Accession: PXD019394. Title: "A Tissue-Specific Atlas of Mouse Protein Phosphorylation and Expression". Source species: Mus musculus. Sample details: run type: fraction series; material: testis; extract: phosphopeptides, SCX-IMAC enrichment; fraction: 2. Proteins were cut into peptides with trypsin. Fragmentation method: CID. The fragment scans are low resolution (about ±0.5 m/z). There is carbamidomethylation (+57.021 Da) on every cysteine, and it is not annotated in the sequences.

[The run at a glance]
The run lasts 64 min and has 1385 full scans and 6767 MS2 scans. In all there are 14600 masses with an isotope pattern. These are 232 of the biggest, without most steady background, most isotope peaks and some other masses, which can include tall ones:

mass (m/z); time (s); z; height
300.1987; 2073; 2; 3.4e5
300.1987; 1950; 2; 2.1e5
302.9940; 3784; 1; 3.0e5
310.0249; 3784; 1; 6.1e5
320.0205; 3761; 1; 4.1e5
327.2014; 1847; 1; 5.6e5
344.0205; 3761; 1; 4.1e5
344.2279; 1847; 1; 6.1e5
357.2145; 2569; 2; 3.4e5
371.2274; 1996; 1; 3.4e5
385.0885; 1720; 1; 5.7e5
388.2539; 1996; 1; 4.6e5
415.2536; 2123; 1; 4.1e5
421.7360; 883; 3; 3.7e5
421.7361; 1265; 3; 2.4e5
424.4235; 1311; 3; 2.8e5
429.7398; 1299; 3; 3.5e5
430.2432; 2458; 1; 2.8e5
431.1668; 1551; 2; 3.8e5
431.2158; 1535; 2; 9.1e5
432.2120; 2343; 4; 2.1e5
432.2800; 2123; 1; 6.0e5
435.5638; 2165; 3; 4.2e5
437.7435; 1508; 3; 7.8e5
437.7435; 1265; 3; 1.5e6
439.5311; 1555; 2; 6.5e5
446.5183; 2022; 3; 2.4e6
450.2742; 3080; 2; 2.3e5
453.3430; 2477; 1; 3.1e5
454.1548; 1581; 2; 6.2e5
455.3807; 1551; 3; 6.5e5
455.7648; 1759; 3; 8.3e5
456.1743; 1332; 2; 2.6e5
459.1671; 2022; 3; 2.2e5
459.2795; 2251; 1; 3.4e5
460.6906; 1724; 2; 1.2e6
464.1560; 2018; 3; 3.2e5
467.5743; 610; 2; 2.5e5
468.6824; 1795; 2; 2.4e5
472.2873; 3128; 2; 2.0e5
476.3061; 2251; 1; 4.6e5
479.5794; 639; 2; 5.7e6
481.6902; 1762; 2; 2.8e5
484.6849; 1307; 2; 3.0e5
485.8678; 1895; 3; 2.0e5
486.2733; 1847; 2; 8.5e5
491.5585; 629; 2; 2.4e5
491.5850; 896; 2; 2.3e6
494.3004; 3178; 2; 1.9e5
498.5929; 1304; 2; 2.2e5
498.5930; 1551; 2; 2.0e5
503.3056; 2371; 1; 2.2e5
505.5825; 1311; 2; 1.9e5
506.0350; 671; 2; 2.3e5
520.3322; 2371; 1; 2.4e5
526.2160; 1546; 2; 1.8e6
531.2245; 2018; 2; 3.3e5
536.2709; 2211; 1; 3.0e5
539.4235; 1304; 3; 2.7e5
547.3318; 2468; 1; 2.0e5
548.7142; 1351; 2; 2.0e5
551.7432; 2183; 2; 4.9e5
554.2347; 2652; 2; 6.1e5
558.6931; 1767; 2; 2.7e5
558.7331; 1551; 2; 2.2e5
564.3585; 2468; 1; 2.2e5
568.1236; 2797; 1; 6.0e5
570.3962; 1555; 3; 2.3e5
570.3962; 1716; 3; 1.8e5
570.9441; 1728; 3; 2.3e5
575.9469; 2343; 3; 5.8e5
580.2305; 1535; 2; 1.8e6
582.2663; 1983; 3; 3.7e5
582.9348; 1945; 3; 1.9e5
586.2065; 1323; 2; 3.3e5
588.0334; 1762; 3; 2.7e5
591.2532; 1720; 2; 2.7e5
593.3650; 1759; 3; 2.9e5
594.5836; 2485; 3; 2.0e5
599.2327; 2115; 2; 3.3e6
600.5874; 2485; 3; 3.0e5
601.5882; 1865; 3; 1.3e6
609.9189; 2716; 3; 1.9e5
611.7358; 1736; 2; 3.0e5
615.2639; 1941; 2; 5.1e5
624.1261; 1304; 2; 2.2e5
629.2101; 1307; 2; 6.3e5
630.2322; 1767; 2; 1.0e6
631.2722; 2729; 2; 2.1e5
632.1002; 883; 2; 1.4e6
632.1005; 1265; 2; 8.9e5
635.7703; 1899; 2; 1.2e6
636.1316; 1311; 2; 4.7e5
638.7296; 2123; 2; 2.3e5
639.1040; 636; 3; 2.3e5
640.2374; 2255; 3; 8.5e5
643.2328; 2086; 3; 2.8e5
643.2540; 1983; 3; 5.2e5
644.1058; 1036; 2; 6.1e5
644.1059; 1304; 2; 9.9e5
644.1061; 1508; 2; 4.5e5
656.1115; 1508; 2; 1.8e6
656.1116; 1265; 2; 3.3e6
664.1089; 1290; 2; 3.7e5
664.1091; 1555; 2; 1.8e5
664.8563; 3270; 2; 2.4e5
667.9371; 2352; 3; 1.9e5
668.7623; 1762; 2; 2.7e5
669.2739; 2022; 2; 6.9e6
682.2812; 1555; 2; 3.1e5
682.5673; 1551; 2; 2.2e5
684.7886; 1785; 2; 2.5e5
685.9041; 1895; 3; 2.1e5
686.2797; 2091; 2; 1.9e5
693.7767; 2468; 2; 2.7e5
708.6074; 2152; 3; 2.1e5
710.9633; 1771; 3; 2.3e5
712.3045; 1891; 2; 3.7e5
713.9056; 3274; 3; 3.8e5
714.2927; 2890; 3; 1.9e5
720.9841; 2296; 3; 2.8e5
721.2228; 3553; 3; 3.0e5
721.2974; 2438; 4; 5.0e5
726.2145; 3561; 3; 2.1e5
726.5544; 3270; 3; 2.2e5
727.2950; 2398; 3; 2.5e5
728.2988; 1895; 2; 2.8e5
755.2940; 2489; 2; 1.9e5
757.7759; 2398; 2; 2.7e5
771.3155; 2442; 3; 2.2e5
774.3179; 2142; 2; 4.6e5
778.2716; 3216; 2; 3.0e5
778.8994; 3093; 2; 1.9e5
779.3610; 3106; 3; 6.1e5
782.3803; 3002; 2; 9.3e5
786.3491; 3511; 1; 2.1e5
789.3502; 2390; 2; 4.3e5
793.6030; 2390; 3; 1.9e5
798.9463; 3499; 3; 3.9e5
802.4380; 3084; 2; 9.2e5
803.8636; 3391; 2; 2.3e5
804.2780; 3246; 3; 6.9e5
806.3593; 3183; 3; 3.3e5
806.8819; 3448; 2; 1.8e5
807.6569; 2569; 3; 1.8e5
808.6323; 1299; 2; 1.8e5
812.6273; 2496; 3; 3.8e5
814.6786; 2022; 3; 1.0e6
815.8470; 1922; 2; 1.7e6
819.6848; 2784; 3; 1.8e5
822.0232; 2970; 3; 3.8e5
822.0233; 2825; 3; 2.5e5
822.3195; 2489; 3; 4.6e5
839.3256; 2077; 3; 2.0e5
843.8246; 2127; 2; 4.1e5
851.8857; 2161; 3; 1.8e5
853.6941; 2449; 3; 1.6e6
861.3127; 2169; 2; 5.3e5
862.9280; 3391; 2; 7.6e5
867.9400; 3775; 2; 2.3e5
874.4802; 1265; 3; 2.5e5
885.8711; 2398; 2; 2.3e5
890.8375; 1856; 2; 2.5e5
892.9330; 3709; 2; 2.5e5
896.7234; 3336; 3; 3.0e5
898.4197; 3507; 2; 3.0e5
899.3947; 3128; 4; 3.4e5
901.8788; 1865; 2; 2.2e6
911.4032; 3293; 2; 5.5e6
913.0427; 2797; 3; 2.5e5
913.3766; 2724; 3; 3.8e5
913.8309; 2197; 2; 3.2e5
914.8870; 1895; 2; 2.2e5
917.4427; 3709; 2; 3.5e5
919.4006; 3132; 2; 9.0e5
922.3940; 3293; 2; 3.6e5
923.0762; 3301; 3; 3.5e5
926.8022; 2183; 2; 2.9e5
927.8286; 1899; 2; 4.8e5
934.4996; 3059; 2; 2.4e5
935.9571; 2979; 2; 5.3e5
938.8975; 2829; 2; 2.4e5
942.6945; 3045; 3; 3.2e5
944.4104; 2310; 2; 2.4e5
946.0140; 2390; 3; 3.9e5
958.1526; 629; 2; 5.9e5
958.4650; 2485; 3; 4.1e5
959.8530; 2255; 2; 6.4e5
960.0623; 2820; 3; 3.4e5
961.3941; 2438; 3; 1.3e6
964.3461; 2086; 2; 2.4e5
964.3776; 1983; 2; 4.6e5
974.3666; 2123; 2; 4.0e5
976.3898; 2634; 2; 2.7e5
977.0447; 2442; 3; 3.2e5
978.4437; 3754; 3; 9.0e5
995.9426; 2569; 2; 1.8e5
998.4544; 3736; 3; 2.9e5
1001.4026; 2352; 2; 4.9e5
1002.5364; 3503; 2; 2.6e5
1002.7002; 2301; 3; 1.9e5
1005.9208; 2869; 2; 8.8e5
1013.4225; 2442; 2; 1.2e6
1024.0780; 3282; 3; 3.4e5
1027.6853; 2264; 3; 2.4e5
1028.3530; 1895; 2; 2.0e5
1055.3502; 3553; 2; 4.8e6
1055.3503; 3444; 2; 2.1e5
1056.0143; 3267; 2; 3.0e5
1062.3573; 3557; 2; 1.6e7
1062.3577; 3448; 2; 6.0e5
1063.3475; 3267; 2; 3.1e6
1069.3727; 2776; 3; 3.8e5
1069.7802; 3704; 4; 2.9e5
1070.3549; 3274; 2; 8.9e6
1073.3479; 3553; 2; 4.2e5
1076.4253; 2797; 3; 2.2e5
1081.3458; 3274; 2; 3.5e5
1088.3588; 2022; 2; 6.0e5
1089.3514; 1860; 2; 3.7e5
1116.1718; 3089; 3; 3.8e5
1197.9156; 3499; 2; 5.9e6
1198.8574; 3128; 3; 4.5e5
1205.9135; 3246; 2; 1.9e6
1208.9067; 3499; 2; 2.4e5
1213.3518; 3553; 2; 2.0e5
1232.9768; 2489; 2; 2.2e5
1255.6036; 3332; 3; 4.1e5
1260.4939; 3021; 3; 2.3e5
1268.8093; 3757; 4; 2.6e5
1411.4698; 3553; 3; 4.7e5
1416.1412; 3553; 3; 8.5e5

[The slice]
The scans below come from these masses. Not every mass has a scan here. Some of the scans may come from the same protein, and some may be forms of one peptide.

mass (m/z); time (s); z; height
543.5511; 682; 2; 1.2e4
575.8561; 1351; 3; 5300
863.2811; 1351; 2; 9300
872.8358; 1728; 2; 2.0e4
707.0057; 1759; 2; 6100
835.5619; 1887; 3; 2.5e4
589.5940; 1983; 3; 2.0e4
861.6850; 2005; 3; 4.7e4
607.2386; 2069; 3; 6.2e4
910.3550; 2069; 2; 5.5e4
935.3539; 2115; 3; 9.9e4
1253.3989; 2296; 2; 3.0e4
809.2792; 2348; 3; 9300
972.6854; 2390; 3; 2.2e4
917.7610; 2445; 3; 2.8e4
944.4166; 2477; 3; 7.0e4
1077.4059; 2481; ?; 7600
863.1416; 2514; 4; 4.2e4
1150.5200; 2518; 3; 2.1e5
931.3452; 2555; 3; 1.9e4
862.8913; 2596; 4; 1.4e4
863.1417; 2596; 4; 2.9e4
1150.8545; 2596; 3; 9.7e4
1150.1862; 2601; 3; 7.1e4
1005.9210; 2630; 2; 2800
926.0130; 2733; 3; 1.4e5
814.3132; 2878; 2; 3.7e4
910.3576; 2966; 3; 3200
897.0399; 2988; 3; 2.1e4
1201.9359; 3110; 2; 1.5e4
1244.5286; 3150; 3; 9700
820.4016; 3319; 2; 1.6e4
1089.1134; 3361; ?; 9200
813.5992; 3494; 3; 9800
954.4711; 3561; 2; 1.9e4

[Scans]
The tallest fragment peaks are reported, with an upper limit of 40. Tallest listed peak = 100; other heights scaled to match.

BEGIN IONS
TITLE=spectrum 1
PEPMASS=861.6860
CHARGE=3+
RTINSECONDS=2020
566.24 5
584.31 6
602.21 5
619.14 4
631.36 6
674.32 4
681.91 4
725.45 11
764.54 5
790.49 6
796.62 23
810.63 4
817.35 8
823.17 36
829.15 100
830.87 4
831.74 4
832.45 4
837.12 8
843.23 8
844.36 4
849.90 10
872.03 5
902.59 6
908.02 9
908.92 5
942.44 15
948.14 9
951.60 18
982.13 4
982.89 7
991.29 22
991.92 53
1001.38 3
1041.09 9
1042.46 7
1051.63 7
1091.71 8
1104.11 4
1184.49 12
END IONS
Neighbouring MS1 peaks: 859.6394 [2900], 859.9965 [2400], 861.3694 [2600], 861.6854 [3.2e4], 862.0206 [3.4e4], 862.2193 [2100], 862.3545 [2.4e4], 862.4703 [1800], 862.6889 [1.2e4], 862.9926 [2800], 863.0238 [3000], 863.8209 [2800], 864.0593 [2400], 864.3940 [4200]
Best candidate: SQDATVS[Phospho]PGSEQS[Phospho]EKS[Phospho]PGPIVSR
Confidence in the match: 0.30
Not ruled out: SQDATVS[Phospho]PGSEQSEKS[Phospho]PGPIVS[Phospho]R 0.30; SQDATVS[Phospho]PGS[Phospho]EQSEKS[Phospho]PGPIVSR 0.10; SQDATVS[Phospho]PGSEQS[Phospho]EKSPGPIVS[Phospho]R 0.05
Positional isomers that this scan does not fully resolve.
Protein: Zinc finger C3HC-type protein 1 (Zc3hc1, Q80YV2), if the peptide is right
Peaks accounted for (first sequence): {"b6-H2O": 584.31, "b6": 602.21, "y7": 725.45, "y15-H3PO4++": 810.63, "prec-H3PO4+++": 829.15, "y14++": 830.87, "y16++": 908.02, "y17-H3PO4++": 942.44, "y17++": 991.29, "y18++": 1041.09, "y19-H3PO4++": 1042.46, "y10-H3PO4": 1051.63, "y19++": 1091.71, "y21++": 1184.49}

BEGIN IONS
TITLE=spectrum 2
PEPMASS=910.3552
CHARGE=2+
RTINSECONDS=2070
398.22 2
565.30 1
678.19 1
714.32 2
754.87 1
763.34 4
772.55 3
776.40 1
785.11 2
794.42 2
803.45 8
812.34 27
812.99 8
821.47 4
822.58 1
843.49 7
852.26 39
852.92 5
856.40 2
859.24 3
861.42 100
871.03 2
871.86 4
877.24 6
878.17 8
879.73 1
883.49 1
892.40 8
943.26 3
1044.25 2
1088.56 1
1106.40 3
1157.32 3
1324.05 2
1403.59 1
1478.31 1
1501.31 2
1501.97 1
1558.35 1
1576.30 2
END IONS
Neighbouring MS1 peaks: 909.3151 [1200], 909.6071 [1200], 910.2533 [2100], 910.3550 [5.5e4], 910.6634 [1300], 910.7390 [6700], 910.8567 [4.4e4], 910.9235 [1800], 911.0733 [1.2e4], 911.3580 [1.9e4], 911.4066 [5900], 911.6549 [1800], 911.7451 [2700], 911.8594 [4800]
Best candidate: SRT[Phospho]AS[Phospho]LTSAAS[Phospho]IDGSR
Confidence in the match: 0.50
Not ruled out: S[Phospho]RTAS[Phospho]LTSAAS[Phospho]IDGSR 0.35
Positional isomers that this scan does not fully resolve.
Protein: Protein NDRG2 (Ndrg2, Q9QYG0)
Peaks accounted for (first sequence): {"b4-H3PO4": 398.22, "b6-H3PO4": 678.19, "y6": 714.32, "y7": 785.11, "b7-H2O": 859.24, "prec-H3PO4++": 861.42, "b7": 877.24, "y9": 943.26, "y10": 1044.25, "b10": 1106.40, "y11": 1157.32, "b13-H3PO4": 1403.59, "y14-H3PO4": 1478.31, "b13": 1501.31}

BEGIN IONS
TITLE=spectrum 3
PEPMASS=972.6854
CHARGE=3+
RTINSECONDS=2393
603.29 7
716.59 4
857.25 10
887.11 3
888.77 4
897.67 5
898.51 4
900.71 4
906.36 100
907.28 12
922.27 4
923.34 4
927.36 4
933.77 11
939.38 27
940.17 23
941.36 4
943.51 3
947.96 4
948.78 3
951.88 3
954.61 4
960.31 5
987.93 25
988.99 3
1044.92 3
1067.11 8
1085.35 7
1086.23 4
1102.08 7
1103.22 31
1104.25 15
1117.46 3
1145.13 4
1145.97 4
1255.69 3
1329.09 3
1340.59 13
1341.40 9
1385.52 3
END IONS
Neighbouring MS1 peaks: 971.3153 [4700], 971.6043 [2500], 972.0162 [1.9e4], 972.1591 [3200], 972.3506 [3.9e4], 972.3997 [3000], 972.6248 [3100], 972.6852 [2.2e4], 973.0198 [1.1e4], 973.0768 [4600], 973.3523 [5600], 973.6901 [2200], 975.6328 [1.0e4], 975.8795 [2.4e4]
Best candidate: ESTGSYSDLYPDSDDS[Phospho]SEDQVENS[Phospho]K via the M+2 peak
Confidence in the match: 0.15
Not ruled out: ESTGSYSDLYPDSDDSS[Phospho]EDQVENS[Phospho]K via the M+2 peak 0.15; ESTGSYSDLYPDSDDS[Phospho]S[Phospho]EDQVENSK via the M+2 peak 0.15
Positional isomers that this scan does not fully resolve.
Protein: Ubiquitin carboxyl-terminal hydrolase 34 (Usp34, Q6ZQ93), if the peptide is right
Peaks accounted for (first sequence): {"y15-H3PO4++": 857.25, "y15++": 906.36, "y16++": 987.93, "b10-H2O": 1085.35, "b10-H2O M+1": 1086.23, "y18++": 1102.08, "b10": 1103.22, "b10 M+1": 1104.25, "y23-H2O++": 1340.59}

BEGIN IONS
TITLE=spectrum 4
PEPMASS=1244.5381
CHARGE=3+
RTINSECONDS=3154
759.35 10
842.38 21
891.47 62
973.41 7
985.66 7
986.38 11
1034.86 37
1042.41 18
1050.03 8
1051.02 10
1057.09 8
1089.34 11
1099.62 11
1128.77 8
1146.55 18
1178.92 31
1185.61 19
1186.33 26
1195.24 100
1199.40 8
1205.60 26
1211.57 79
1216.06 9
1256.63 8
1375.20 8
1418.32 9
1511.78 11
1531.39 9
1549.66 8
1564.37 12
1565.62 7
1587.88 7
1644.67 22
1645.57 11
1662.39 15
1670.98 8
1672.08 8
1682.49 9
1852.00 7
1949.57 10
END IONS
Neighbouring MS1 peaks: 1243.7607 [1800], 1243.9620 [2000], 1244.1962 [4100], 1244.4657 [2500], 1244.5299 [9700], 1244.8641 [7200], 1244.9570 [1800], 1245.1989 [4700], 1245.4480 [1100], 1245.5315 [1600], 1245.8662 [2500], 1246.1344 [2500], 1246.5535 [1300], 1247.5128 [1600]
Best candidate: no confident match

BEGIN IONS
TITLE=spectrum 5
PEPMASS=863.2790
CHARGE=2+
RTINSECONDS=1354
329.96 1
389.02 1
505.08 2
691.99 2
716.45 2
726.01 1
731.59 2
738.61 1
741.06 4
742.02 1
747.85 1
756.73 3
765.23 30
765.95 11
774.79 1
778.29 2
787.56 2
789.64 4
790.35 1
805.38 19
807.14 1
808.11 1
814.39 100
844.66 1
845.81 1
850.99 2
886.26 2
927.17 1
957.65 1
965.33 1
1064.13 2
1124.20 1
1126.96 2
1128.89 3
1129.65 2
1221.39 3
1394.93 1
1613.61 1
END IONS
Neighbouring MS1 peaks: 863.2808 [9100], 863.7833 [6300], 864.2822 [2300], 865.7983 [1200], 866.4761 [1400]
Best candidate: S[Phospho]RT[Phospho]PS[Phospho]ASHEEQQE
Confidence in the match: 0.85
Protein: Small glutamine-rich tetratricopeptide repeat-containing protein alpha (Sgta, Q8BJU0)
Peaks accounted for: {"b12++": 789.64, "prec-H3PO4++": 814.39, "y7": 886.26, "y10": 1221.39}

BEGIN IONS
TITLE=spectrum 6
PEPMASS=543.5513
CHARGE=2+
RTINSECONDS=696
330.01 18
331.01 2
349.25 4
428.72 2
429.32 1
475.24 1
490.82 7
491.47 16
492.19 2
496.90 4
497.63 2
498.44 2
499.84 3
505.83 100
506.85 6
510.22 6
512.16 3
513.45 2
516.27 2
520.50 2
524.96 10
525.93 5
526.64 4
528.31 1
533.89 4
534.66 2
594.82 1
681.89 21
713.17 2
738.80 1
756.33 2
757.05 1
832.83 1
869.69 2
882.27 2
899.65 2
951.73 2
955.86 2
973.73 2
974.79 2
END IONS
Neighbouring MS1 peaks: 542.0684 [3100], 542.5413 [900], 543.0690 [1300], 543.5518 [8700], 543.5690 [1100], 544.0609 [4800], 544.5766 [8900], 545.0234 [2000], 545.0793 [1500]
Best candidate: unassigned

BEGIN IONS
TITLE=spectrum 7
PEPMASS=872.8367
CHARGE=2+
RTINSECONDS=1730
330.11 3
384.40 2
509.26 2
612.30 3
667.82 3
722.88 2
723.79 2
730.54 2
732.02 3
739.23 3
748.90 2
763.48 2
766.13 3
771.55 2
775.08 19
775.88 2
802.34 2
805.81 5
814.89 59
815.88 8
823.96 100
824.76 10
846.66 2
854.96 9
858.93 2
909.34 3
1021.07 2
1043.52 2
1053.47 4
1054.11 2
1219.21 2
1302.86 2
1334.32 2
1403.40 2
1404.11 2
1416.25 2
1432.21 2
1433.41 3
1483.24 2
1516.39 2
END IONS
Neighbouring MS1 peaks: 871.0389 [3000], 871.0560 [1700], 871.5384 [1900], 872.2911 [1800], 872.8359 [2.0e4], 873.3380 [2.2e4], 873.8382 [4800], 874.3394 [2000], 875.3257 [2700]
Best candidate: SPQPVCS[Phospho]PAGSDGT[Phospho]PK
Confidence in the match: 0.60
Not ruled out: SPQPVCS[Phospho]PAGS[Phospho]DGTPK 0.20; S[Phospho]PQPVCSPAGSDGT[Phospho]PK 0.05
Positional isomers that this scan does not fully resolve.
Protein: Nipped-B-like protein (Nipbl, Q6KCD5)
Peaks accounted for (first sequence): {"b5": 509.26, "y13-H3PO4++": 667.82, "y14-H3PO4++": 732.02, "prec-H3PO4++": 823.96, "y9": 909.34, "y13-H3PO4": 1334.32, "b14-H3PO4": 1403.40}

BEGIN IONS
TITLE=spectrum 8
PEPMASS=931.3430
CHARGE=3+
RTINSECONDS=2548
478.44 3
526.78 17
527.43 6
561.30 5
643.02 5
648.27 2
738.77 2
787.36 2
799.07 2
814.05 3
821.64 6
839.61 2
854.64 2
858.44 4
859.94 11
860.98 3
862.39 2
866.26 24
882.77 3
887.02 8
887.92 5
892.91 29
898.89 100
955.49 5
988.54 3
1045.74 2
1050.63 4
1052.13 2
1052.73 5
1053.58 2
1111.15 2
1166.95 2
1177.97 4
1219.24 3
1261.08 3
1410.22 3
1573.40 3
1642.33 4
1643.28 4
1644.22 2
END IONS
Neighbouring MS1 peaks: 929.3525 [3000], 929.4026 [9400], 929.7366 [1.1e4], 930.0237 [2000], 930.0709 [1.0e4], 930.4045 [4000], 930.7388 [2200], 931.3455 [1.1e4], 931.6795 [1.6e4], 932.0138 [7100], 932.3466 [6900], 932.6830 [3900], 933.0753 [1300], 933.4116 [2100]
Best candidate: NRS[Phospho]PS[Phospho]DSDM[Oxidation]EDYS[Phospho]PPPSLSEVAR
Confidence in the match: 0.60
Not ruled out: NRS[Phospho]PSDS[Phospho]DM[Oxidation]EDYS[Phospho]PPPSLSEVAR 0.25
Positional isomers that this scan does not fully resolve.
Protein: Nipped-B-like protein (Nipbl, Q6KCD5)
Peaks accounted for (first sequence): {"y9++": 478.44, "y10++": 526.78, "y12-H3PO4++": 643.02, "b10++": 648.27, "b12++": 787.36, "y14++": 814.05, "b13-H3PO4++": 821.64, "y8": 858.44, "prec-H3PO4+++": 898.89, "y9": 955.49, "y17++": 988.54, "b19-H3PO4++": 1111.15, "y20++": 1177.97, "b11": 1410.22, "b12": 1573.40}

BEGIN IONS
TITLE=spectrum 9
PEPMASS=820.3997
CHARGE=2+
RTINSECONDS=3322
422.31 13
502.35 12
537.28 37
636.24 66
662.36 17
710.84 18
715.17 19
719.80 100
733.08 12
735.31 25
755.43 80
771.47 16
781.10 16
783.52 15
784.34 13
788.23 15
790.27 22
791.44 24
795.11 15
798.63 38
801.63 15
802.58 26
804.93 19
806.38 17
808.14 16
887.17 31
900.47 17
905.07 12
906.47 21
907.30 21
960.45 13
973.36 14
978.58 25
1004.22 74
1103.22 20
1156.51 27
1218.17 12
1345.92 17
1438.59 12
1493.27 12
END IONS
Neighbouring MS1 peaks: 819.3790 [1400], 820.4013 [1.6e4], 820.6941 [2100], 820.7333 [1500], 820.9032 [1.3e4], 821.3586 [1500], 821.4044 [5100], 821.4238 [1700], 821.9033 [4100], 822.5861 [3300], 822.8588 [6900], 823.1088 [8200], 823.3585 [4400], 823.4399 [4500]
Best candidate: [Carbamyl]-SAPDFTATAVVDGAFK
Confidence in the match: 0.90
Protein: Peroxiredoxin-2 (Prdx2, Q61171)
Peaks accounted for: {"y4": 422.31, "y5": 537.28, "y6": 636.24, "b6 or y13-H2O++": 662.36, "b7-H2O": 715.17, "y14++": 719.80, "b7": 733.08, "y7": 735.31, "y15++": 755.43, "y8": 806.38, "b9-H2O": 887.17, "b9": 905.07, "y10-H2O": 960.45, "y10": 978.58, "b10": 1004.22, "b11": 1103.22, "y14": 1438.59}

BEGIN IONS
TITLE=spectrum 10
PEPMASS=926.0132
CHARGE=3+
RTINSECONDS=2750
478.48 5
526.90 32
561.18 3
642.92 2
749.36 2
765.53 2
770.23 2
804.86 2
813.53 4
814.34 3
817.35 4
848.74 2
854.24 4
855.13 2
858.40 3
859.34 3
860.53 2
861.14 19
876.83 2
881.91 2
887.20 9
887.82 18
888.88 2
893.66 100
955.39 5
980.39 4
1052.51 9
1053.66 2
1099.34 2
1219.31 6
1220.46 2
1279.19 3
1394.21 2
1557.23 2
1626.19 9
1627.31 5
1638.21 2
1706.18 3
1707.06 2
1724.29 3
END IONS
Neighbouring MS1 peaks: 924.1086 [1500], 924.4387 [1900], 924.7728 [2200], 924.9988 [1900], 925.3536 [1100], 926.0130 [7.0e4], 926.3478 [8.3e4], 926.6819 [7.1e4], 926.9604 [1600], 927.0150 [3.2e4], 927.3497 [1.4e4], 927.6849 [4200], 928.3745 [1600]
Best candidate: NRS[Phospho]PS[Phospho]DSDMEDYS[Phospho]PPPSLSEVAR
Confidence in the match: 0.50
Not ruled out: NRS[Phospho]PSDS[Phospho]DMEDYS[Phospho]PPPSLSEVAR 0.15; NRS[Phospho]PS[Phospho]DS[Phospho]DMEDYSPPPSLSEVAR 0.10
Positional isomers that this scan does not fully resolve.
Protein: Nipped-B-like protein (Nipbl, Q6KCD5), if the peptide is right
Peaks accounted for (first sequence): {"y10++ or b9-H3PO4++": 526.90, "y12-H3PO4++": 642.92, "y13++": 749.36, "b12-H2O++": 770.23, "y14-H2O++": 804.86, "b6": 817.35, "y8": 858.40, "b7-NH3": 887.20, "y16-H3PO4++": 887.82, "prec-H3PO4+++": 893.66, "y9": 955.39, "y17++": 980.39, "y10": 1052.51, "y10 M+1": 1053.66, "y11": 1219.31, "y11 M+1": 1220.46, "b10": 1279.19, "b11": 1394.21, "b12": 1557.23, "b13-H3PO4": 1626.19, "b13-H3PO4 M+1": 1627.31, "b13": 1724.29}

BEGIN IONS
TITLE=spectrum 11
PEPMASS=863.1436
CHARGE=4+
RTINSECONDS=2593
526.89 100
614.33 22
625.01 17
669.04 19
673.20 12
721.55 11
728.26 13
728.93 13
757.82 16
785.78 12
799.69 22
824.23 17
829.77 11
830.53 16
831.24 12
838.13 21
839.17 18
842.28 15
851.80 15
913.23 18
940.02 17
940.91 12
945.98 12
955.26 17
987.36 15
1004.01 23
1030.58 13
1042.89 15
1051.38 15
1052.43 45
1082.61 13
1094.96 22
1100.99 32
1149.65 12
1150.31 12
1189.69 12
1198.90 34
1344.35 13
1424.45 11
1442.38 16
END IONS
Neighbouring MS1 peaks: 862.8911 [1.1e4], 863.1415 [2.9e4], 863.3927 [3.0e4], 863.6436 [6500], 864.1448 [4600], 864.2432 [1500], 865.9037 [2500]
Best candidate: AQS[Phospho]TNQTQTDSLSPS[Phospho]PNPVSPVPLNNPTSGPR via the M+1 peak
Confidence in the match: 0.10
Not ruled out: AQSTNQTQTDS[Phospho]LSPS[Phospho]PNPVSPVPLNNPTSGPR via the M+1 peak 0.05; AQS[Phospho]TNQTQTDSLSPSPNPVS[Phospho]PVPLNNPTSGPR via the M+1 peak 0.05; AQSTNQTQTDS[Phospho]LSPSPNPVS[Phospho]PVPLNNPTSGPR via the M+1 peak 0.05
Positional isomers that this scan does not fully resolve.
Protein: Protein boule-like (Boll, Q924M5), if the peptide is right
Peaks accounted for (first sequence): {"y10++": 526.89, "y6": 614.33, "y12++": 625.01, "y7": 728.26, "y8-H2O": 824.23, "y8": 842.28, "y9 or y18++": 955.26, "y19++": 1004.01, "y10": 1052.43, "y21-H2O++": 1094.96, "b20++": 1100.99, "b21++": 1149.65, "b22++": 1198.90, "b13-H2O": 1424.45, "b13": 1442.38}

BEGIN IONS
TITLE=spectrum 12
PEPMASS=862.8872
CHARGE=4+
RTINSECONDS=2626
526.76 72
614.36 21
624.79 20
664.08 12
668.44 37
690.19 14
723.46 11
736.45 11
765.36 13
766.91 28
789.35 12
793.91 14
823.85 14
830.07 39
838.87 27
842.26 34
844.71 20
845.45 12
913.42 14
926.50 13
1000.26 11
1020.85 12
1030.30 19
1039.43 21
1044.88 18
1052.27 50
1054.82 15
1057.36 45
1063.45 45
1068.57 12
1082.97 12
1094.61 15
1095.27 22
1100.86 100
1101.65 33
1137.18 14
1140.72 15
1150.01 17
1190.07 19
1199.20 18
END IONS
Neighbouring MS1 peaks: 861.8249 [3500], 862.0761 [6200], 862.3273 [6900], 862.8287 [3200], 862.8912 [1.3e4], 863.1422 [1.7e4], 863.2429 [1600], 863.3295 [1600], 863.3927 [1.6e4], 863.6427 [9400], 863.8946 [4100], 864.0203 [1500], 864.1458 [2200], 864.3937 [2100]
Best candidate: AQSTNQTQTDSLS[Phospho]PS[Phospho]PNPVSPVPLNNPTSGPR
Confidence in the match: 0.25
Not ruled out: AQS[Phospho]TNQTQTDSLS[Phospho]PSPNPVSPVPLNNPTSGPR 0.10; AQSTNQTQTDS[Phospho]LS[Phospho]PSPNPVSPVPLNNPTSGPR 0.10; AQS[Phospho]TNQTQTDSLSPS[Phospho]PNPVSPVPLNNPTSGPR 0.05
Positional isomers that this scan does not fully resolve.
Protein: Protein boule-like (Boll, Q924M5), if the peptide is right
Peaks accounted for (first sequence): {"y10++": 526.76, "y6": 614.36, "y12++": 624.79, "y13++": 668.44, "y16++": 823.85, "y8": 842.26, "y10": 1052.27, "b19++": 1057.36, "b20++": 1100.86, "b22-H2O++": 1190.07, "b22++": 1199.20}

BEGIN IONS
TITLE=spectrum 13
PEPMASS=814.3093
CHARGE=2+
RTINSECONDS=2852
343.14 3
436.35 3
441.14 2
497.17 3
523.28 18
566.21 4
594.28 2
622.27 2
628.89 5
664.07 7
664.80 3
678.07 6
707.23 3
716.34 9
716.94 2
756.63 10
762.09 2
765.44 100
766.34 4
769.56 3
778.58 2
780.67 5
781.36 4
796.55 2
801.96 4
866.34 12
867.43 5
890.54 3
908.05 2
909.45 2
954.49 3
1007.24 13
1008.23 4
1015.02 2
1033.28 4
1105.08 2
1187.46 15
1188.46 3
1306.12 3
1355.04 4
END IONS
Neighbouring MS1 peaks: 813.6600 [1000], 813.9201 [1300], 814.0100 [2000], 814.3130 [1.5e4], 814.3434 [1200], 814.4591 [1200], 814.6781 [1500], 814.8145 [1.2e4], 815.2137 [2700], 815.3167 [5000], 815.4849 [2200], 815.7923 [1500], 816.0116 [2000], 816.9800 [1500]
Best candidate: SGES[Phospho]PGS[Phospho]PFVSNFR
Confidence in the match: 0.95
Protein: Isoform 3 of TSC22 domain family protein 3 (Tsc22d3, Q9Z2S7-3) (or a close relative)
Peaks accounted for: {"b4-H3PO4": 343.14, "y3": 436.35, "b4": 441.14, "b6-H3PO4": 497.17, "y4": 523.28, "y10++": 594.28, "y5": 622.27, "y11-H3PO4++": 628.89, "b7-H3PO4": 664.07, "b7": 762.09, "prec-H3PO4++": 765.44, "y6": 769.56, "y7": 866.34, "y7 M+1": 867.43, "b10-H3PO4": 1007.24, "b10-H3PO4 M+1": 1008.23, "y8": 1033.28, "y10": 1187.46, "y10 M+1": 1188.46}

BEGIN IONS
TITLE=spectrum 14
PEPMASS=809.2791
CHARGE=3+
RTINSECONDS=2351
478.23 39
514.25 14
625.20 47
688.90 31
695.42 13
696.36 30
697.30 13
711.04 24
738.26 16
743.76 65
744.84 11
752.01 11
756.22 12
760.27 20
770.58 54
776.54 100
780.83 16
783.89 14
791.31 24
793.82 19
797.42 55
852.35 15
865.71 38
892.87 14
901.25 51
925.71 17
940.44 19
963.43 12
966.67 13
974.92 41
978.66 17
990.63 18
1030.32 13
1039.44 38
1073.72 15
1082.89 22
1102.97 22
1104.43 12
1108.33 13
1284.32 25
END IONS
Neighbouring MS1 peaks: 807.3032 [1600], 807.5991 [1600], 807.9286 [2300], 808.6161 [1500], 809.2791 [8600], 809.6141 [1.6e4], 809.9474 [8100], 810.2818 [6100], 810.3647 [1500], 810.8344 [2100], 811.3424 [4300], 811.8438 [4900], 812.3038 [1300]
Best candidate: Y[Phospho]AEIS[Phospho]SDEDNDSDEAFESSR
Confidence in the match: 0.25
Not ruled out: YAEIS[Phospho]S[Phospho]DEDNDSDEAFESSR 0.25; Y[Phospho]AEISS[Phospho]DEDNDSDEAFESSR 0.15; YAEIS[Phospho]SDEDNDS[Phospho]DEAFESSR 0.10
Positional isomers that this scan does not fully resolve.
Protein: Nipped-B-like protein (Nipbl, Q6KCD5), if the peptide is right
Peaks accounted for (first sequence): {"y4": 478.23, "y9++": 514.25, "y5": 625.20, "y6": 696.36, "y6 M+1": 697.30, "b12++": 743.76, "prec-H3PO4+++": 776.54, "b14++": 865.71, "b15++": 901.25, "y8": 940.44, "b16++": 974.92, "b17-H3PO4++": 990.63, "b17-H2O++": 1030.32, "b17++": 1039.44, "b18++ or y19-H2O++": 1082.89, "b10": 1284.32}

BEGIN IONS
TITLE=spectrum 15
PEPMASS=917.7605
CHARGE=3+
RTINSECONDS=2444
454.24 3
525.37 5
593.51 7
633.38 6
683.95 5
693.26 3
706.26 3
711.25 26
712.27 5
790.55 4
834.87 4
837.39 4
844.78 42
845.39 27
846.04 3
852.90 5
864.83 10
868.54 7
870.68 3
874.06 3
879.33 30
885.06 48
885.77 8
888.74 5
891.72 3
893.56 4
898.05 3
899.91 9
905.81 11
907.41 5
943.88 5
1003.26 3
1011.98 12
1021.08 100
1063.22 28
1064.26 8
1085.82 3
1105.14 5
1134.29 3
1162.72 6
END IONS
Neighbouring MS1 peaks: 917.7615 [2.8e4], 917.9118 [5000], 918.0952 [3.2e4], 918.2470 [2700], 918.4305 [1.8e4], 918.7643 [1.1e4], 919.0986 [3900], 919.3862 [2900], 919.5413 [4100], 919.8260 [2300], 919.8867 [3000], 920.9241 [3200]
Best candidate: LGEQGPEPGPTPPQT[Phospho]PT[Phospho]PPSTPPLAK
Confidence in the match: 0.60
Not ruled out: LGEQGPEPGPTPPQT[Phospho]PTPPST[Phospho]PPLAK 0.10; LGEQGPEPGPTPPQTPT[Phospho]PPST[Phospho]PPLAK 0.05
Positional isomers that this scan does not fully resolve.
Protein: Rho GTPase-activating protein 17 (Arhgap17, Q3UIA2), if the peptide is right
Peaks accounted for (first sequence): {"y9++": 454.24, "y5": 525.37, "b7": 711.25, "b7 M+1": 712.27, "y15++": 844.78, "b17-H3PO4++": 874.06, "prec-H3PO4+++": 885.06, "y9": 907.41, "y17++": 943.88, "y19-H2O++": 1011.98, "y19++": 1021.08, "b20++ or b11": 1063.22}

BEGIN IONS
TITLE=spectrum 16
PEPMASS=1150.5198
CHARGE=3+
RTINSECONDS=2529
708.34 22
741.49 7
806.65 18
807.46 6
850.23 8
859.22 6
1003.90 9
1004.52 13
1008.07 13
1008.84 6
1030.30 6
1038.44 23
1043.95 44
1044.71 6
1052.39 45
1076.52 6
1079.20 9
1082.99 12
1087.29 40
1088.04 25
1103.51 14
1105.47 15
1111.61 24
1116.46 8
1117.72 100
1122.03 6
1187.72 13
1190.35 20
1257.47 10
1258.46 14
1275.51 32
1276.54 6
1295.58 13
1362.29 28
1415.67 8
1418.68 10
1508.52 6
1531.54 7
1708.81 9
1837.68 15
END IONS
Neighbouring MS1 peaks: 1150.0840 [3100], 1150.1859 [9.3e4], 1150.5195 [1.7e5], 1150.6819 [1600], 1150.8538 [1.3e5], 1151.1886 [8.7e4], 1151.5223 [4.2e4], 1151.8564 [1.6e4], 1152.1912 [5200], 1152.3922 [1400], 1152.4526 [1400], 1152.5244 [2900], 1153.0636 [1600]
Best candidate: AQSTNQTQTDSLSPS[Phospho]PNPVS[Phospho]PVPLNNPTSGPR via the M+1 peak
Confidence in the match: 0.80
Protein: Protein boule-like (Boll, Q924M5), if the peptide is right
Peaks accounted for: {"y13++": 708.34, "y15++": 806.65, "b8": 859.22, "y20-H3PO4++": 1038.44, "y19++": 1043.95, "y10": 1052.39, "y20++": 1087.29, "prec-H3PO4+++": 1117.72, "y22++": 1187.72, "b22-H2O++ or b22-NH3++": 1190.35, "b12-H2O": 1257.47, "b12-NH3": 1258.46, "b12": 1275.51, "b12 M+1": 1276.54, "y24++": 1295.58, "b13": 1362.29, "y13": 1415.67, "y28++": 1531.54, "b17": 1837.68}

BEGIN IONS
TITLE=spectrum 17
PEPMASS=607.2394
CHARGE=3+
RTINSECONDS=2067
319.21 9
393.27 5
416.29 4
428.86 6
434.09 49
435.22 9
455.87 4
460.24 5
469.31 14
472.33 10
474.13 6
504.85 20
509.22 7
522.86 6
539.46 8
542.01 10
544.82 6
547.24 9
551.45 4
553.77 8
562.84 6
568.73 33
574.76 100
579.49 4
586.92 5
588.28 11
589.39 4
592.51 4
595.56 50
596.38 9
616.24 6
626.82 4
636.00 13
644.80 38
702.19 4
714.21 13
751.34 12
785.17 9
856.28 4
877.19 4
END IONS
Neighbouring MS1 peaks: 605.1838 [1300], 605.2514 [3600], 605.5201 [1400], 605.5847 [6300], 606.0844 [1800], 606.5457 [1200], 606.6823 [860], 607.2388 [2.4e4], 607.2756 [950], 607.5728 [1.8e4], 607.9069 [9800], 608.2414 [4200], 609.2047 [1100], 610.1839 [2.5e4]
Best candidate: S[Phospho]RTAS[Phospho]LTSAAS[Phospho]IDGSR
Confidence in the match: 0.35
Not ruled out: SRT[Phospho]AS[Phospho]LTSAAS[Phospho]IDGSR 0.20; SRTAS[Phospho]LT[Phospho]SAAS[Phospho]IDGSR 0.10; S[Phospho]RTASLTS[Phospho]AAS[Phospho]IDGSR 0.05
Positional isomers that this scan does not fully resolve.
Protein: Protein NDRG2 (Ndrg2, Q9QYG0), if the peptide is right
Peaks accounted for (first sequence): {"y3": 319.21, "y7++": 393.27, "y8++": 428.86, "y4": 434.09, "y4 M+1": 435.22, "b9-H3PO4++": 469.31, "y9++": 472.33, "b10-H3PO4++": 504.85, "b9-H2O++": 509.22, "y10++": 522.86, "y5": 547.24, "b10++": 553.77, "prec-H3PO4+++": 574.76, "b11-H3PO4++": 588.28, "y6-H3PO4": 616.24, "b12-H3PO4++": 644.80, "b13-H3PO4++": 702.19, "y6": 714.21, "b13++": 751.34, "y7": 785.17, "y8": 856.28, "b7": 877.19}

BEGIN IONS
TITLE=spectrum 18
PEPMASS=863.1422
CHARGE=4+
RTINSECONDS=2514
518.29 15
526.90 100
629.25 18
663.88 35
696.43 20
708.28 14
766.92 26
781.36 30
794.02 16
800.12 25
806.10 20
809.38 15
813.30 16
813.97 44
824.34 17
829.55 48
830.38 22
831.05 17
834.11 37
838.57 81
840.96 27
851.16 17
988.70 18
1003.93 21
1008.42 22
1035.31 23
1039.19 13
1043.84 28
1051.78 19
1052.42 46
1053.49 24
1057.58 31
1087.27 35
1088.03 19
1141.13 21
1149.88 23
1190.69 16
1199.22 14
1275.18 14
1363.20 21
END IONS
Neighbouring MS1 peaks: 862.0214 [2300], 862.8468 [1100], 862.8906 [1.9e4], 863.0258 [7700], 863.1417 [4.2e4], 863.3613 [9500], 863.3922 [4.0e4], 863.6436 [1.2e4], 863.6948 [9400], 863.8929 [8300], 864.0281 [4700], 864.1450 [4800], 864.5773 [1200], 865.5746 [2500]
Best candidate: AQSTNQTQTDSLS[Phospho]PSPNPVS[Phospho]PVPLNNPTSGPR via the M+1 peak
Confidence in the match: 0.20
Not ruled out: AQSTNQTQTDSLSPS[Phospho]PNPVS[Phospho]PVPLNNPTSGPR via the M+1 peak 0.05; AQS[Phospho]TNQTQTDSLSPSPNPVS[Phospho]PVPLNNPTSGPR via the M+1 peak 0.05; AQSTNQTQTDS[Phospho]LSPSPNPVS[Phospho]PVPLNNPTSGPR via the M+1 peak 0.05
Positional isomers that this scan does not fully resolve.
Protein: Protein boule-like (Boll, Q924M5), if the peptide is right
Peaks accounted for (first sequence): {"y10++": 526.90, "b16-H3PO4++": 813.30, "y8-H2O": 824.34, "prec-H3PO4++++": 838.57, "y19++": 1003.93, "y10": 1052.42, "y10 M+1": 1053.49, "b10-H2O": 1057.58, "y20++": 1087.27, "b21++ or b22-H3PO4++": 1149.88, "b22++": 1199.22}

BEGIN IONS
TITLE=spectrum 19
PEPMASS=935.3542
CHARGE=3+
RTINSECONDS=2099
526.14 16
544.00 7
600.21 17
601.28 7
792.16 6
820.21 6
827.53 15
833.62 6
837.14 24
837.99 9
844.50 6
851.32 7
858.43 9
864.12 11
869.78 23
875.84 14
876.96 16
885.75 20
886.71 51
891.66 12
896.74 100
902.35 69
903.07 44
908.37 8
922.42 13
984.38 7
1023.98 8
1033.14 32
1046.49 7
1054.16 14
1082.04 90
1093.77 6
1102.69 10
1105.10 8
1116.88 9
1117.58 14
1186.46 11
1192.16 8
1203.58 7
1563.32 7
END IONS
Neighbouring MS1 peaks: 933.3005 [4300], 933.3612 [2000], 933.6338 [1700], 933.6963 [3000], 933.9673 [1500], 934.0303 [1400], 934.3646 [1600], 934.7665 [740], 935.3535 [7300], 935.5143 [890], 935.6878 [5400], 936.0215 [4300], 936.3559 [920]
Best candidate: no confident match

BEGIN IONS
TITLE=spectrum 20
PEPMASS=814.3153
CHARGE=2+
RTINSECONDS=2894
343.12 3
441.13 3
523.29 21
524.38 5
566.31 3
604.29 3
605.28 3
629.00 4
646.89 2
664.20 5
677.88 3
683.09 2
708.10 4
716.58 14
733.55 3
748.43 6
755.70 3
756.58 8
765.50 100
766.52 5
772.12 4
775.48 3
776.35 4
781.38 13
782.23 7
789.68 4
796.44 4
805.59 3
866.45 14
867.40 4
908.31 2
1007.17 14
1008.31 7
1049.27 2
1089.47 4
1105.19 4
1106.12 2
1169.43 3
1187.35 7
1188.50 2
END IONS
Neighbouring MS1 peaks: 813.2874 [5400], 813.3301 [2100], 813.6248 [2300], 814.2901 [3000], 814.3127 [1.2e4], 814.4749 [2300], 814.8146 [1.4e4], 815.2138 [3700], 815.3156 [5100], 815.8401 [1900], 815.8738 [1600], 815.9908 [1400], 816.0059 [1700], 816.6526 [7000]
Same precursor as scan 13. Shared peaks include that scan's b4, y4, y7 and y10.
Best candidate: SGES[Phospho]PGS[Phospho]PFVSNFR
Confidence in the match: 0.85
Protein: Isoform 3 of TSC22 domain family protein 3 (Tsc22d3, Q9Z2S7-3) (or a close relative)
Peaks accounted for: {"b4-H3PO4": 343.12, "b4": 441.13, "y4": 523.29, "y4 M+1": 524.38, "y5-H2O": 604.29, "b7-H3PO4": 664.20, "y11++": 677.88, "prec-H3PO4++": 765.50, "y7": 866.45, "y7 M+1": 867.40, "b9-H3PO4": 908.31, "b10-H3PO4": 1007.17, "b10-H3PO4 M+1": 1008.31, "y10-H3PO4": 1089.47, "b10": 1105.19, "b10 M+1": 1106.12, "y10-H2O": 1169.43, "y10": 1187.35, "y10 M+1": 1188.50}

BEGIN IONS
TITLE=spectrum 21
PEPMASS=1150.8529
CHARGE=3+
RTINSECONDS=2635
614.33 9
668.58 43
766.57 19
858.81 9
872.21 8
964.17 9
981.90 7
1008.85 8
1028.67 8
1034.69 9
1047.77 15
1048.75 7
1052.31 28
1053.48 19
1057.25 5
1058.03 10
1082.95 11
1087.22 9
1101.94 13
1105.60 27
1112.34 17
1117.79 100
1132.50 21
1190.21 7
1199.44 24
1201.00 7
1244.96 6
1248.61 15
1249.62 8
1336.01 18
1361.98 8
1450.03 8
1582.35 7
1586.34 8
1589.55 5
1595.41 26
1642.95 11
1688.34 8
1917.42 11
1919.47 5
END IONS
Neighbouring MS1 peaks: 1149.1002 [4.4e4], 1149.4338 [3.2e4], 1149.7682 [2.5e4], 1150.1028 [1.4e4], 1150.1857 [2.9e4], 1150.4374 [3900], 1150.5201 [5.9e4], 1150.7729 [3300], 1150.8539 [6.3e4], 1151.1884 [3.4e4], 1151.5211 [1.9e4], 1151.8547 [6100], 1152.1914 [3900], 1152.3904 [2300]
Best candidate: AQSTNQTQTDS[Phospho]LS[Phospho]PSPNPVSPVPLNNPTSGPR via the M+2 peak
Confidence in the match: 0.20
Not ruled out: AQS[Phospho]TNQTQTDSLS[Phospho]PSPNPVSPVPLNNPTSGPR via the M+2 peak 0.15; AQSTNQTQTDSLS[Phospho]PS[Phospho]PNPVSPVPLNNPTSGPR via the M+2 peak 0.15; AQST[Phospho]NQTQTDSLS[Phospho]PSPNPVSPVPLNNPTSGPR via the M+2 peak 0.10
Positional isomers that this scan does not fully resolve.
Protein: Protein boule-like (Boll, Q924M5), if the peptide is right
Peaks accounted for (first sequence): {"y6": 614.33, "y13++": 668.58, "y15++": 766.57, "y17++": 872.21, "y19++": 964.17, "b19-H3PO4++": 1008.85, "y20++": 1047.77, "y10 or b20-H3PO4++": 1052.31, "prec-H3PO4+++": 1117.79, "b22-H2O++": 1190.21, "b22++": 1199.44, "y23++": 1244.96, "y12": 1248.61, "y12 M+1": 1249.62, "b30++": 1589.55}

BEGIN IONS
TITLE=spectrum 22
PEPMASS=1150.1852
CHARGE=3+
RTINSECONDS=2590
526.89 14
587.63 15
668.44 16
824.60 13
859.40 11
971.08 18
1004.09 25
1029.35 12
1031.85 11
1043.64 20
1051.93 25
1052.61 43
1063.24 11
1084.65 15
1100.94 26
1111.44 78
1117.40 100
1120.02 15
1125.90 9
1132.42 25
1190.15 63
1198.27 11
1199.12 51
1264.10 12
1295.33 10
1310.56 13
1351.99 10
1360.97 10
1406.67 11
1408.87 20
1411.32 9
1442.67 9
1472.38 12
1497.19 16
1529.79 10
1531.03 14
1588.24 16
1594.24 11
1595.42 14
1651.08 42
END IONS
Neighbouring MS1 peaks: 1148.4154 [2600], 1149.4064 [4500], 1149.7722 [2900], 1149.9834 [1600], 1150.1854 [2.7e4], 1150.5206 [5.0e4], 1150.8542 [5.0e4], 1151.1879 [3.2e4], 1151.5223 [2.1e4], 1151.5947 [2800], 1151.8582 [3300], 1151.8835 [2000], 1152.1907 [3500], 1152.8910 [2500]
Best candidate: AQSTNQTQTDSLS[Phospho]PS[Phospho]PNPVSPVPLNNPTSGPR
Confidence in the match: 0.25
Not ruled out: AQSTNQTQTDS[Phospho]LSPS[Phospho]PNPVSPVPLNNPTSGPR 0.10; AQSTNQTQTDSLS[Phospho]PSPNPVS[Phospho]PVPLNNPTSGPR 0.10
Positional isomers that this scan does not fully resolve.
Protein: Protein boule-like (Boll, Q924M5), if the peptide is right
Peaks accounted for (first sequence): {"y10++": 526.89, "y13++": 668.44, "b8": 859.40, "y19++": 1004.09, "b20-H3PO4++": 1051.93, "y10": 1052.61, "b20++ or b21-H3PO4++": 1100.94, "prec-H3PO4+++": 1117.40, "b22-H2O++": 1190.15, "b22++": 1199.12, "b24-H2O++ or y24++": 1295.33, "y25-H3PO4++": 1310.56, "b25-H2O++": 1351.99, "b25++ or y26-H3PO4++": 1360.97, "b13": 1442.67, "y28++": 1531.03}

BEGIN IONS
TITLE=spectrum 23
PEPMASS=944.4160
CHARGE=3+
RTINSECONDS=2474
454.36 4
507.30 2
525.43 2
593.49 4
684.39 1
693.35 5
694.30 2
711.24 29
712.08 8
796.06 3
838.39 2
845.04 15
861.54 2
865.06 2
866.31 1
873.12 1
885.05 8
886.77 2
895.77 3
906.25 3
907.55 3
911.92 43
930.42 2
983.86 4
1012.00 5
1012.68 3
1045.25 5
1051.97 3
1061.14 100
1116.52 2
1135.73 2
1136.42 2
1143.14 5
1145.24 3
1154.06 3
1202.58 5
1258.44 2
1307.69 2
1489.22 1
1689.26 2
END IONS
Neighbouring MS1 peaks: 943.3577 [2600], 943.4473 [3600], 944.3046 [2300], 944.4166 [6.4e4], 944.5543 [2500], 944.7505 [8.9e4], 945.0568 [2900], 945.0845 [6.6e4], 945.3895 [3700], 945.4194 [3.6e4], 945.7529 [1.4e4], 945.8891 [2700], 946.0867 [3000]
Best candidate: unknown

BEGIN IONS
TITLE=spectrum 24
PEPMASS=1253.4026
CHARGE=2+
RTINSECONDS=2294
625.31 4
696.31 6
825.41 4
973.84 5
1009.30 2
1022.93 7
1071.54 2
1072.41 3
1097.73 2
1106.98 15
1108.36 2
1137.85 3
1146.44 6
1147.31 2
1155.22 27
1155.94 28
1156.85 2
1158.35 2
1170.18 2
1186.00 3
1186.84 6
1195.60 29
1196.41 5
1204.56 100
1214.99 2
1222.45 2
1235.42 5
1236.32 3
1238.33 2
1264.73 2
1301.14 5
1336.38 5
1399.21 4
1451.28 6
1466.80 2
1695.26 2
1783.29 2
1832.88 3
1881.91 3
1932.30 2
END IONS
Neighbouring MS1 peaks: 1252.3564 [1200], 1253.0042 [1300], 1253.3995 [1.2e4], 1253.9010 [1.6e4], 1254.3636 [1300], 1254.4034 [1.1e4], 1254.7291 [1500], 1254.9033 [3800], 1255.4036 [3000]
Best candidate: YAEIS[Phospho]S[Phospho]DEDNDS[Phospho]DEAFESSR
Confidence in the match: 0.80
Protein: Nipped-B-like protein (Nipbl, Q6KCD5), if the peptide is right
Peaks accounted for: {"y5": 625.31, "y6": 696.31, "y7": 825.41, "y9-H3PO4": 1009.30, "y17-H3PO4++": 1022.93, "b9-H3PO4": 1072.41, "y9": 1106.98, "b9": 1170.18, "prec-H3PO4++": 1204.56, "y10": 1222.45, "y11-H3PO4": 1238.33, "b11-H3PO4": 1301.14, "y11": 1336.38, "b11": 1399.21, "y12": 1451.28, "b15-H3PO4": 1783.29}

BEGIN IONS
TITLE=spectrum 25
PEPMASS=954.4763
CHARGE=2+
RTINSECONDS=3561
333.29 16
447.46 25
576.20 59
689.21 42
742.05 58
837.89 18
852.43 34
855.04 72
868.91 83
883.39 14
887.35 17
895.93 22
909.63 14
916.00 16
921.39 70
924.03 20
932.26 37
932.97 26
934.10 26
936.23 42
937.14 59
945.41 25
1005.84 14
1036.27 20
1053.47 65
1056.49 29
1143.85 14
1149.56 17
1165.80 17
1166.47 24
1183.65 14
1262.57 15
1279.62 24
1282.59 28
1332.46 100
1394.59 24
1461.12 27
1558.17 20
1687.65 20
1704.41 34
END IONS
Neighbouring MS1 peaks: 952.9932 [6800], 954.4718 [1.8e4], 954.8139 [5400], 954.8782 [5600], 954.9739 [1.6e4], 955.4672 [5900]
Best candidate: [Carbamyl]-QLTQDLLNSYIENEGK
Confidence in the match: 0.90
Protein: Heat shock 70 kDa protein 4L (Hspa4l, P48722)
Peaks accounted for: {"y3": 333.29, "y5": 576.20, "y6": 689.21, "b6": 742.05, "y7": 852.43, "y15++": 868.91, "prec-H2O++": 945.41, "y9-NH3": 1036.27, "y9": 1053.47, "b9": 1056.49, "y10-NH3": 1149.56, "y10": 1166.47, "y11-NH3": 1262.57, "y11": 1279.62, "b11": 1332.46, "y12": 1394.59, "b14-NH3": 1687.65}

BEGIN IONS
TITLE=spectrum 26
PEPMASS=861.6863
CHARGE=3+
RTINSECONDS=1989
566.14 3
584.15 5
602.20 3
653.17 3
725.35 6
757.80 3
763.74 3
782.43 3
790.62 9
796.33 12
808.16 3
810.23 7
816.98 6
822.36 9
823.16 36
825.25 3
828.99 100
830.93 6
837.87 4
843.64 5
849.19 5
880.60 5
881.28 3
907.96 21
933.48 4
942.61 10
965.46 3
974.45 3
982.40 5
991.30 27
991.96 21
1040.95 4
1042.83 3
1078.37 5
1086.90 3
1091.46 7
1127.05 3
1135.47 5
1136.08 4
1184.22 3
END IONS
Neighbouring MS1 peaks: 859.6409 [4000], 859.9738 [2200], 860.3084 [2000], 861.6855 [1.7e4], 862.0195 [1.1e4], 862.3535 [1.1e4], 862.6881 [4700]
Best candidate: SQDATVS[Phospho]PGSEQS[Phospho]EKS[Phospho]PGPIVSR
Confidence in the match: 0.40
Not ruled out: SQDATVS[Phospho]PGSEQSEKS[Phospho]PGPIVS[Phospho]R 0.30; SQDATVS[Phospho]PGS[Phospho]EQSEKS[Phospho]PGPIVSR 0.10
Positional isomers that this scan does not fully resolve.
Protein: Zinc finger C3HC-type protein 1 (Zc3hc1, Q80YV2), if the peptide is right
Peaks accounted for (first sequence): {"b6": 602.20, "y7": 725.35, "prec-H3PO4+++": 828.99, "y14++": 830.93, "y16++": 907.96, "y17-H3PO4++": 942.61, "y17++": 991.30, "y18++": 1040.95, "y19++": 1091.46, "y20++": 1127.05, "y21-H3PO4++": 1135.47}

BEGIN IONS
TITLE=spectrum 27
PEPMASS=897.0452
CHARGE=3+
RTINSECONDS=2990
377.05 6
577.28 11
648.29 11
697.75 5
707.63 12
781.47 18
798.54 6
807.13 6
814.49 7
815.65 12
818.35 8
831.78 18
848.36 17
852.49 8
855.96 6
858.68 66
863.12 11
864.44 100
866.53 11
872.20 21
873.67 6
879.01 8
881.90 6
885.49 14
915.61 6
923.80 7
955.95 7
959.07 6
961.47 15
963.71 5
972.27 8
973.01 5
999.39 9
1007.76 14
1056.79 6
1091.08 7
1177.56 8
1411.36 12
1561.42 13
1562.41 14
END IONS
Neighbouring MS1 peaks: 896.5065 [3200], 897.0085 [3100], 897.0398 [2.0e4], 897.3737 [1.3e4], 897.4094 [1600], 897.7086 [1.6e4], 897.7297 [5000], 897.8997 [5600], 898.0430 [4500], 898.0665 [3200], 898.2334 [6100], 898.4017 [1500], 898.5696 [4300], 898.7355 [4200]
Best candidate: SSKGS[Phospho]PTGS[Phospho]S[Phospho]PNNASELSLASLTEK
Confidence in the match: 0.25
Not ruled out: SS[Phospho]KGS[Phospho]PTGSS[Phospho]PNNASELSLASLTEK 0.10; S[Phospho]SKGS[Phospho]PTGSS[Phospho]PNNASELSLASLTEK 0.10; SS[Phospho]KGSPTGS[Phospho]S[Phospho]PNNASELSLASLTEK 0.05
Positional isomers that this scan does not fully resolve.
Protein: Cytospin-B (Specc1, Q5SXY1), if the peptide is right
Peaks accounted for (first sequence): {"y3": 377.05, "y5": 577.28, "y6": 648.29, "b14-H3PO4++": 707.63, "b16-H3PO4++": 815.65, "y8": 848.36, "b16-H2O++": 855.96, "prec-H3PO4+++": 864.44, "b17-H3PO4++": 872.20, "b18-H3PO4++": 915.61, "b18-H2O++": 955.95, "y9": 961.47, "b19-H3PO4++": 972.27, "b20-H3PO4++": 1007.76, "b20++": 1056.79, "y11": 1177.56}

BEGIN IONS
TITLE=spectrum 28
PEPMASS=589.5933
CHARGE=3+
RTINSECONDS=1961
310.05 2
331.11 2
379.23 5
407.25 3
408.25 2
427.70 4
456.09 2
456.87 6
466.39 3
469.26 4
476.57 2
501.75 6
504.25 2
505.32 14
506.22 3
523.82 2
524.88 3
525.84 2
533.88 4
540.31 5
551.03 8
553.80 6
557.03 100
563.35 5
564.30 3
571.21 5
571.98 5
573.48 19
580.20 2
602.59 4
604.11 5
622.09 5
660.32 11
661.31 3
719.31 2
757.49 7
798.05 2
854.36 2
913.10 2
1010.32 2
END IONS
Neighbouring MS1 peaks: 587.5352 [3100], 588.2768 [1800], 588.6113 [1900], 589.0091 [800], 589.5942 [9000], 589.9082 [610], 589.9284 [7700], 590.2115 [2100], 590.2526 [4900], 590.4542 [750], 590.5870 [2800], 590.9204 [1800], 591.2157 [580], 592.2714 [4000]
Best candidate: unidentified

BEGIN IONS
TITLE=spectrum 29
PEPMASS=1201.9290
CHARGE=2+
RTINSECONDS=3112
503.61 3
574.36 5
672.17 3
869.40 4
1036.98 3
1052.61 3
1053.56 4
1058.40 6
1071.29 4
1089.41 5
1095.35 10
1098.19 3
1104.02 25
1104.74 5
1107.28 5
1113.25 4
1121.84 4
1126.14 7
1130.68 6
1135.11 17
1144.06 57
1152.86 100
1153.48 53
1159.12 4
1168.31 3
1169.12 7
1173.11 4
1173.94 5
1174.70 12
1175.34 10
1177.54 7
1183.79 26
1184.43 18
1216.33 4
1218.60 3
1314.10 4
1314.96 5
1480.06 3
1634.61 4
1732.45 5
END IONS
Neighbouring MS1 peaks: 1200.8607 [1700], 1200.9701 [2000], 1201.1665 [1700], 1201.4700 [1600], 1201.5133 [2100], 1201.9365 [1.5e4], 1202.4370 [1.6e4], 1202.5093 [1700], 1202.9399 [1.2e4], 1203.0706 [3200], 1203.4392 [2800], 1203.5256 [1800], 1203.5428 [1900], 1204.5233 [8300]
Best candidate: GPGSWWTSTES[Phospho]LCSDASGDS[Phospho]R
Confidence in the match: 0.30
Not ruled out: GPGSWWTSTESLCS[Phospho]DASGDS[Phospho]R 0.30; GPGSWWTSTES[Phospho]LCSDAS[Phospho]GDSR 0.10; GPGSWWTSTESLCS[Phospho]DAS[Phospho]GDSR 0.10
Positional isomers that this scan does not fully resolve.
Protein: KN motif and ankyrin repeat domain-containing protein 2 (Kank2, Q8BX02), if the peptide is right
Peaks accounted for (first sequence): {"y6": 672.17, "b10-H2O": 1071.29, "b10": 1089.41, "prec-H3PO4++": 1152.86, "y11-H3PO4": 1216.33, "y15-H3PO4": 1634.61, "y15": 1732.45}

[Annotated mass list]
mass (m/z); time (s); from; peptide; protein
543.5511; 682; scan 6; no label; -
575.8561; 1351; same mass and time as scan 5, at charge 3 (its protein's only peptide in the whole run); S[Phospho]RT[Phospho]PS[Phospho]ASHEEQQE; Sgta (rests on one peptide)
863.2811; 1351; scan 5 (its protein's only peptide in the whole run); S[Phospho]RT[Phospho]PS[Phospho]ASHEEQQE; Sgta (rests on one peptide)
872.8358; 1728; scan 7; SPQPVCS[Phospho]PAGSDGT[Phospho]PK (site uncertain); Nipbl
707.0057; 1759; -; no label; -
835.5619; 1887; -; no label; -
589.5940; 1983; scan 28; no label; -
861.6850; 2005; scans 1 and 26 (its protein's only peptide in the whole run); SQDATVS[Phospho]PGSEQS[Phospho]EKS[Phospho]PGPIVSR (only a guess); Zc3hc1, if the peptide is right (rests on one peptide)
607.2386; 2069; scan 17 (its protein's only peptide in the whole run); S[Phospho]RTAS[Phospho]LTSAAS[Phospho]IDGSR (only a guess); Ndrg2, if the peptide is right (rests on one peptide)
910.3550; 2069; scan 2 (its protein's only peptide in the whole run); SRT[Phospho]AS[Phospho]LTSAAS[Phospho]IDGSR (site uncertain); Ndrg2 (rests on one peptide)
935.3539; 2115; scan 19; no label; -
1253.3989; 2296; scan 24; YAEIS[Phospho]S[Phospho]DEDNDS[Phospho]DEAFESSR (uncertain); Nipbl, if the peptide is right
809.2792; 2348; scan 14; Y[Phospho]AEIS[Phospho]SDEDNDSDEAFESSR (only a guess); Nipbl, if the peptide is right
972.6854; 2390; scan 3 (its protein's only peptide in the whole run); ESTGSYSDLYPDSDDS[Phospho]SEDQVENS[Phospho]K via the M+2 peak (only a guess); Usp34, if the peptide is right (rests on one peptide)
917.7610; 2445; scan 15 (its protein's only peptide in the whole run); LGEQGPEPGPTPPQT[Phospho]PT[Phospho]PPSTPPLAK (uncertain); Arhgap17, if the peptide is right (rests on one peptide)
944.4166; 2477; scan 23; no label; -
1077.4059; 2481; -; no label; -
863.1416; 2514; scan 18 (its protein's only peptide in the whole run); AQSTNQTQTDSLS[Phospho]PSPNPVS[Phospho]PVPLNNPTSGPR via the M+1 peak (only a guess); Boll, if the peptide is right (rests on one peptide)
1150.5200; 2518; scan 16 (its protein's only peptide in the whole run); AQSTNQTQTDSLSPS[Phospho]PNPVS[Phospho]PVPLNNPTSGPR via the M+1 peak (uncertain); Boll, if the peptide is right (rests on one peptide)
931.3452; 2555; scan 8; NRS[Phospho]PS[Phospho]DSDM[Oxidation]EDYS[Phospho]PPPSLSEVAR (site uncertain); Nipbl
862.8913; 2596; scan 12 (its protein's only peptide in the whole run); AQSTNQTQTDSLS[Phospho]PS[Phospho]PNPVSPVPLNNPTSGPR (only a guess); Boll, if the peptide is right (rests on one peptide)
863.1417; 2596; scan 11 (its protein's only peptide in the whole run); AQS[Phospho]TNQTQTDSLSPS[Phospho]PNPVSPVPLNNPTSGPR via the M+1 peak (only a guess); Boll, if the peptide is right (rests on one peptide)
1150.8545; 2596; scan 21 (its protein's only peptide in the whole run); AQSTNQTQTDS[Phospho]LS[Phospho]PSPNPVSPVPLNNPTSGPR via the M+2 peak (only a guess); Boll, if the peptide is right (rests on one peptide)
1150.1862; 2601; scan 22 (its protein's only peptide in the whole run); AQSTNQTQTDSLS[Phospho]PS[Phospho]PNPVSPVPLNNPTSGPR (only a guess); Boll, if the peptide is right (rests on one peptide)
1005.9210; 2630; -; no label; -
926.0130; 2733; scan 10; NRS[Phospho]PS[Phospho]DSDMEDYS[Phospho]PPPSLSEVAR (uncertain); Nipbl, if the peptide is right
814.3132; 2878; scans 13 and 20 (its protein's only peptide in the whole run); SGES[Phospho]PGS[Phospho]PFVSNFR; Tsc22d3 (or a close relative) (rests on one peptide)
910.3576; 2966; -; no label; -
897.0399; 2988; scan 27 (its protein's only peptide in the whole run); SSKGS[Phospho]PTGS[Phospho]S[Phospho]PNNASELSLASLTEK (only a guess); Specc1, if the peptide is right (rests on one peptide)
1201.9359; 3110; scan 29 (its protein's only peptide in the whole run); GPGSWWTSTES[Phospho]LCSDASGDS[Phospho]R (only a guess); Kank2, if the peptide is right (rests on one peptide)
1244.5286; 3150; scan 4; no label; -
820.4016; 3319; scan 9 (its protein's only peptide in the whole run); [Carbamyl]-SAPDFTATAVVDGAFK; Prdx2 (rests on one peptide)
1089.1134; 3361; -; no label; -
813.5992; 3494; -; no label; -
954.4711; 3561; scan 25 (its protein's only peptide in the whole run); [Carbamyl]-QLTQDLLNSYIENEGK; Hspa4l (rests on one peptide)

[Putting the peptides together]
- Scans 7 and 8: 2 peptides of Nipped-B-like protein (Nipbl, Q6KCD5). These scans cover residues 274-289 and 1142-1164 of its 2798 residues. Scans 10, 14 and 24 may belong here too.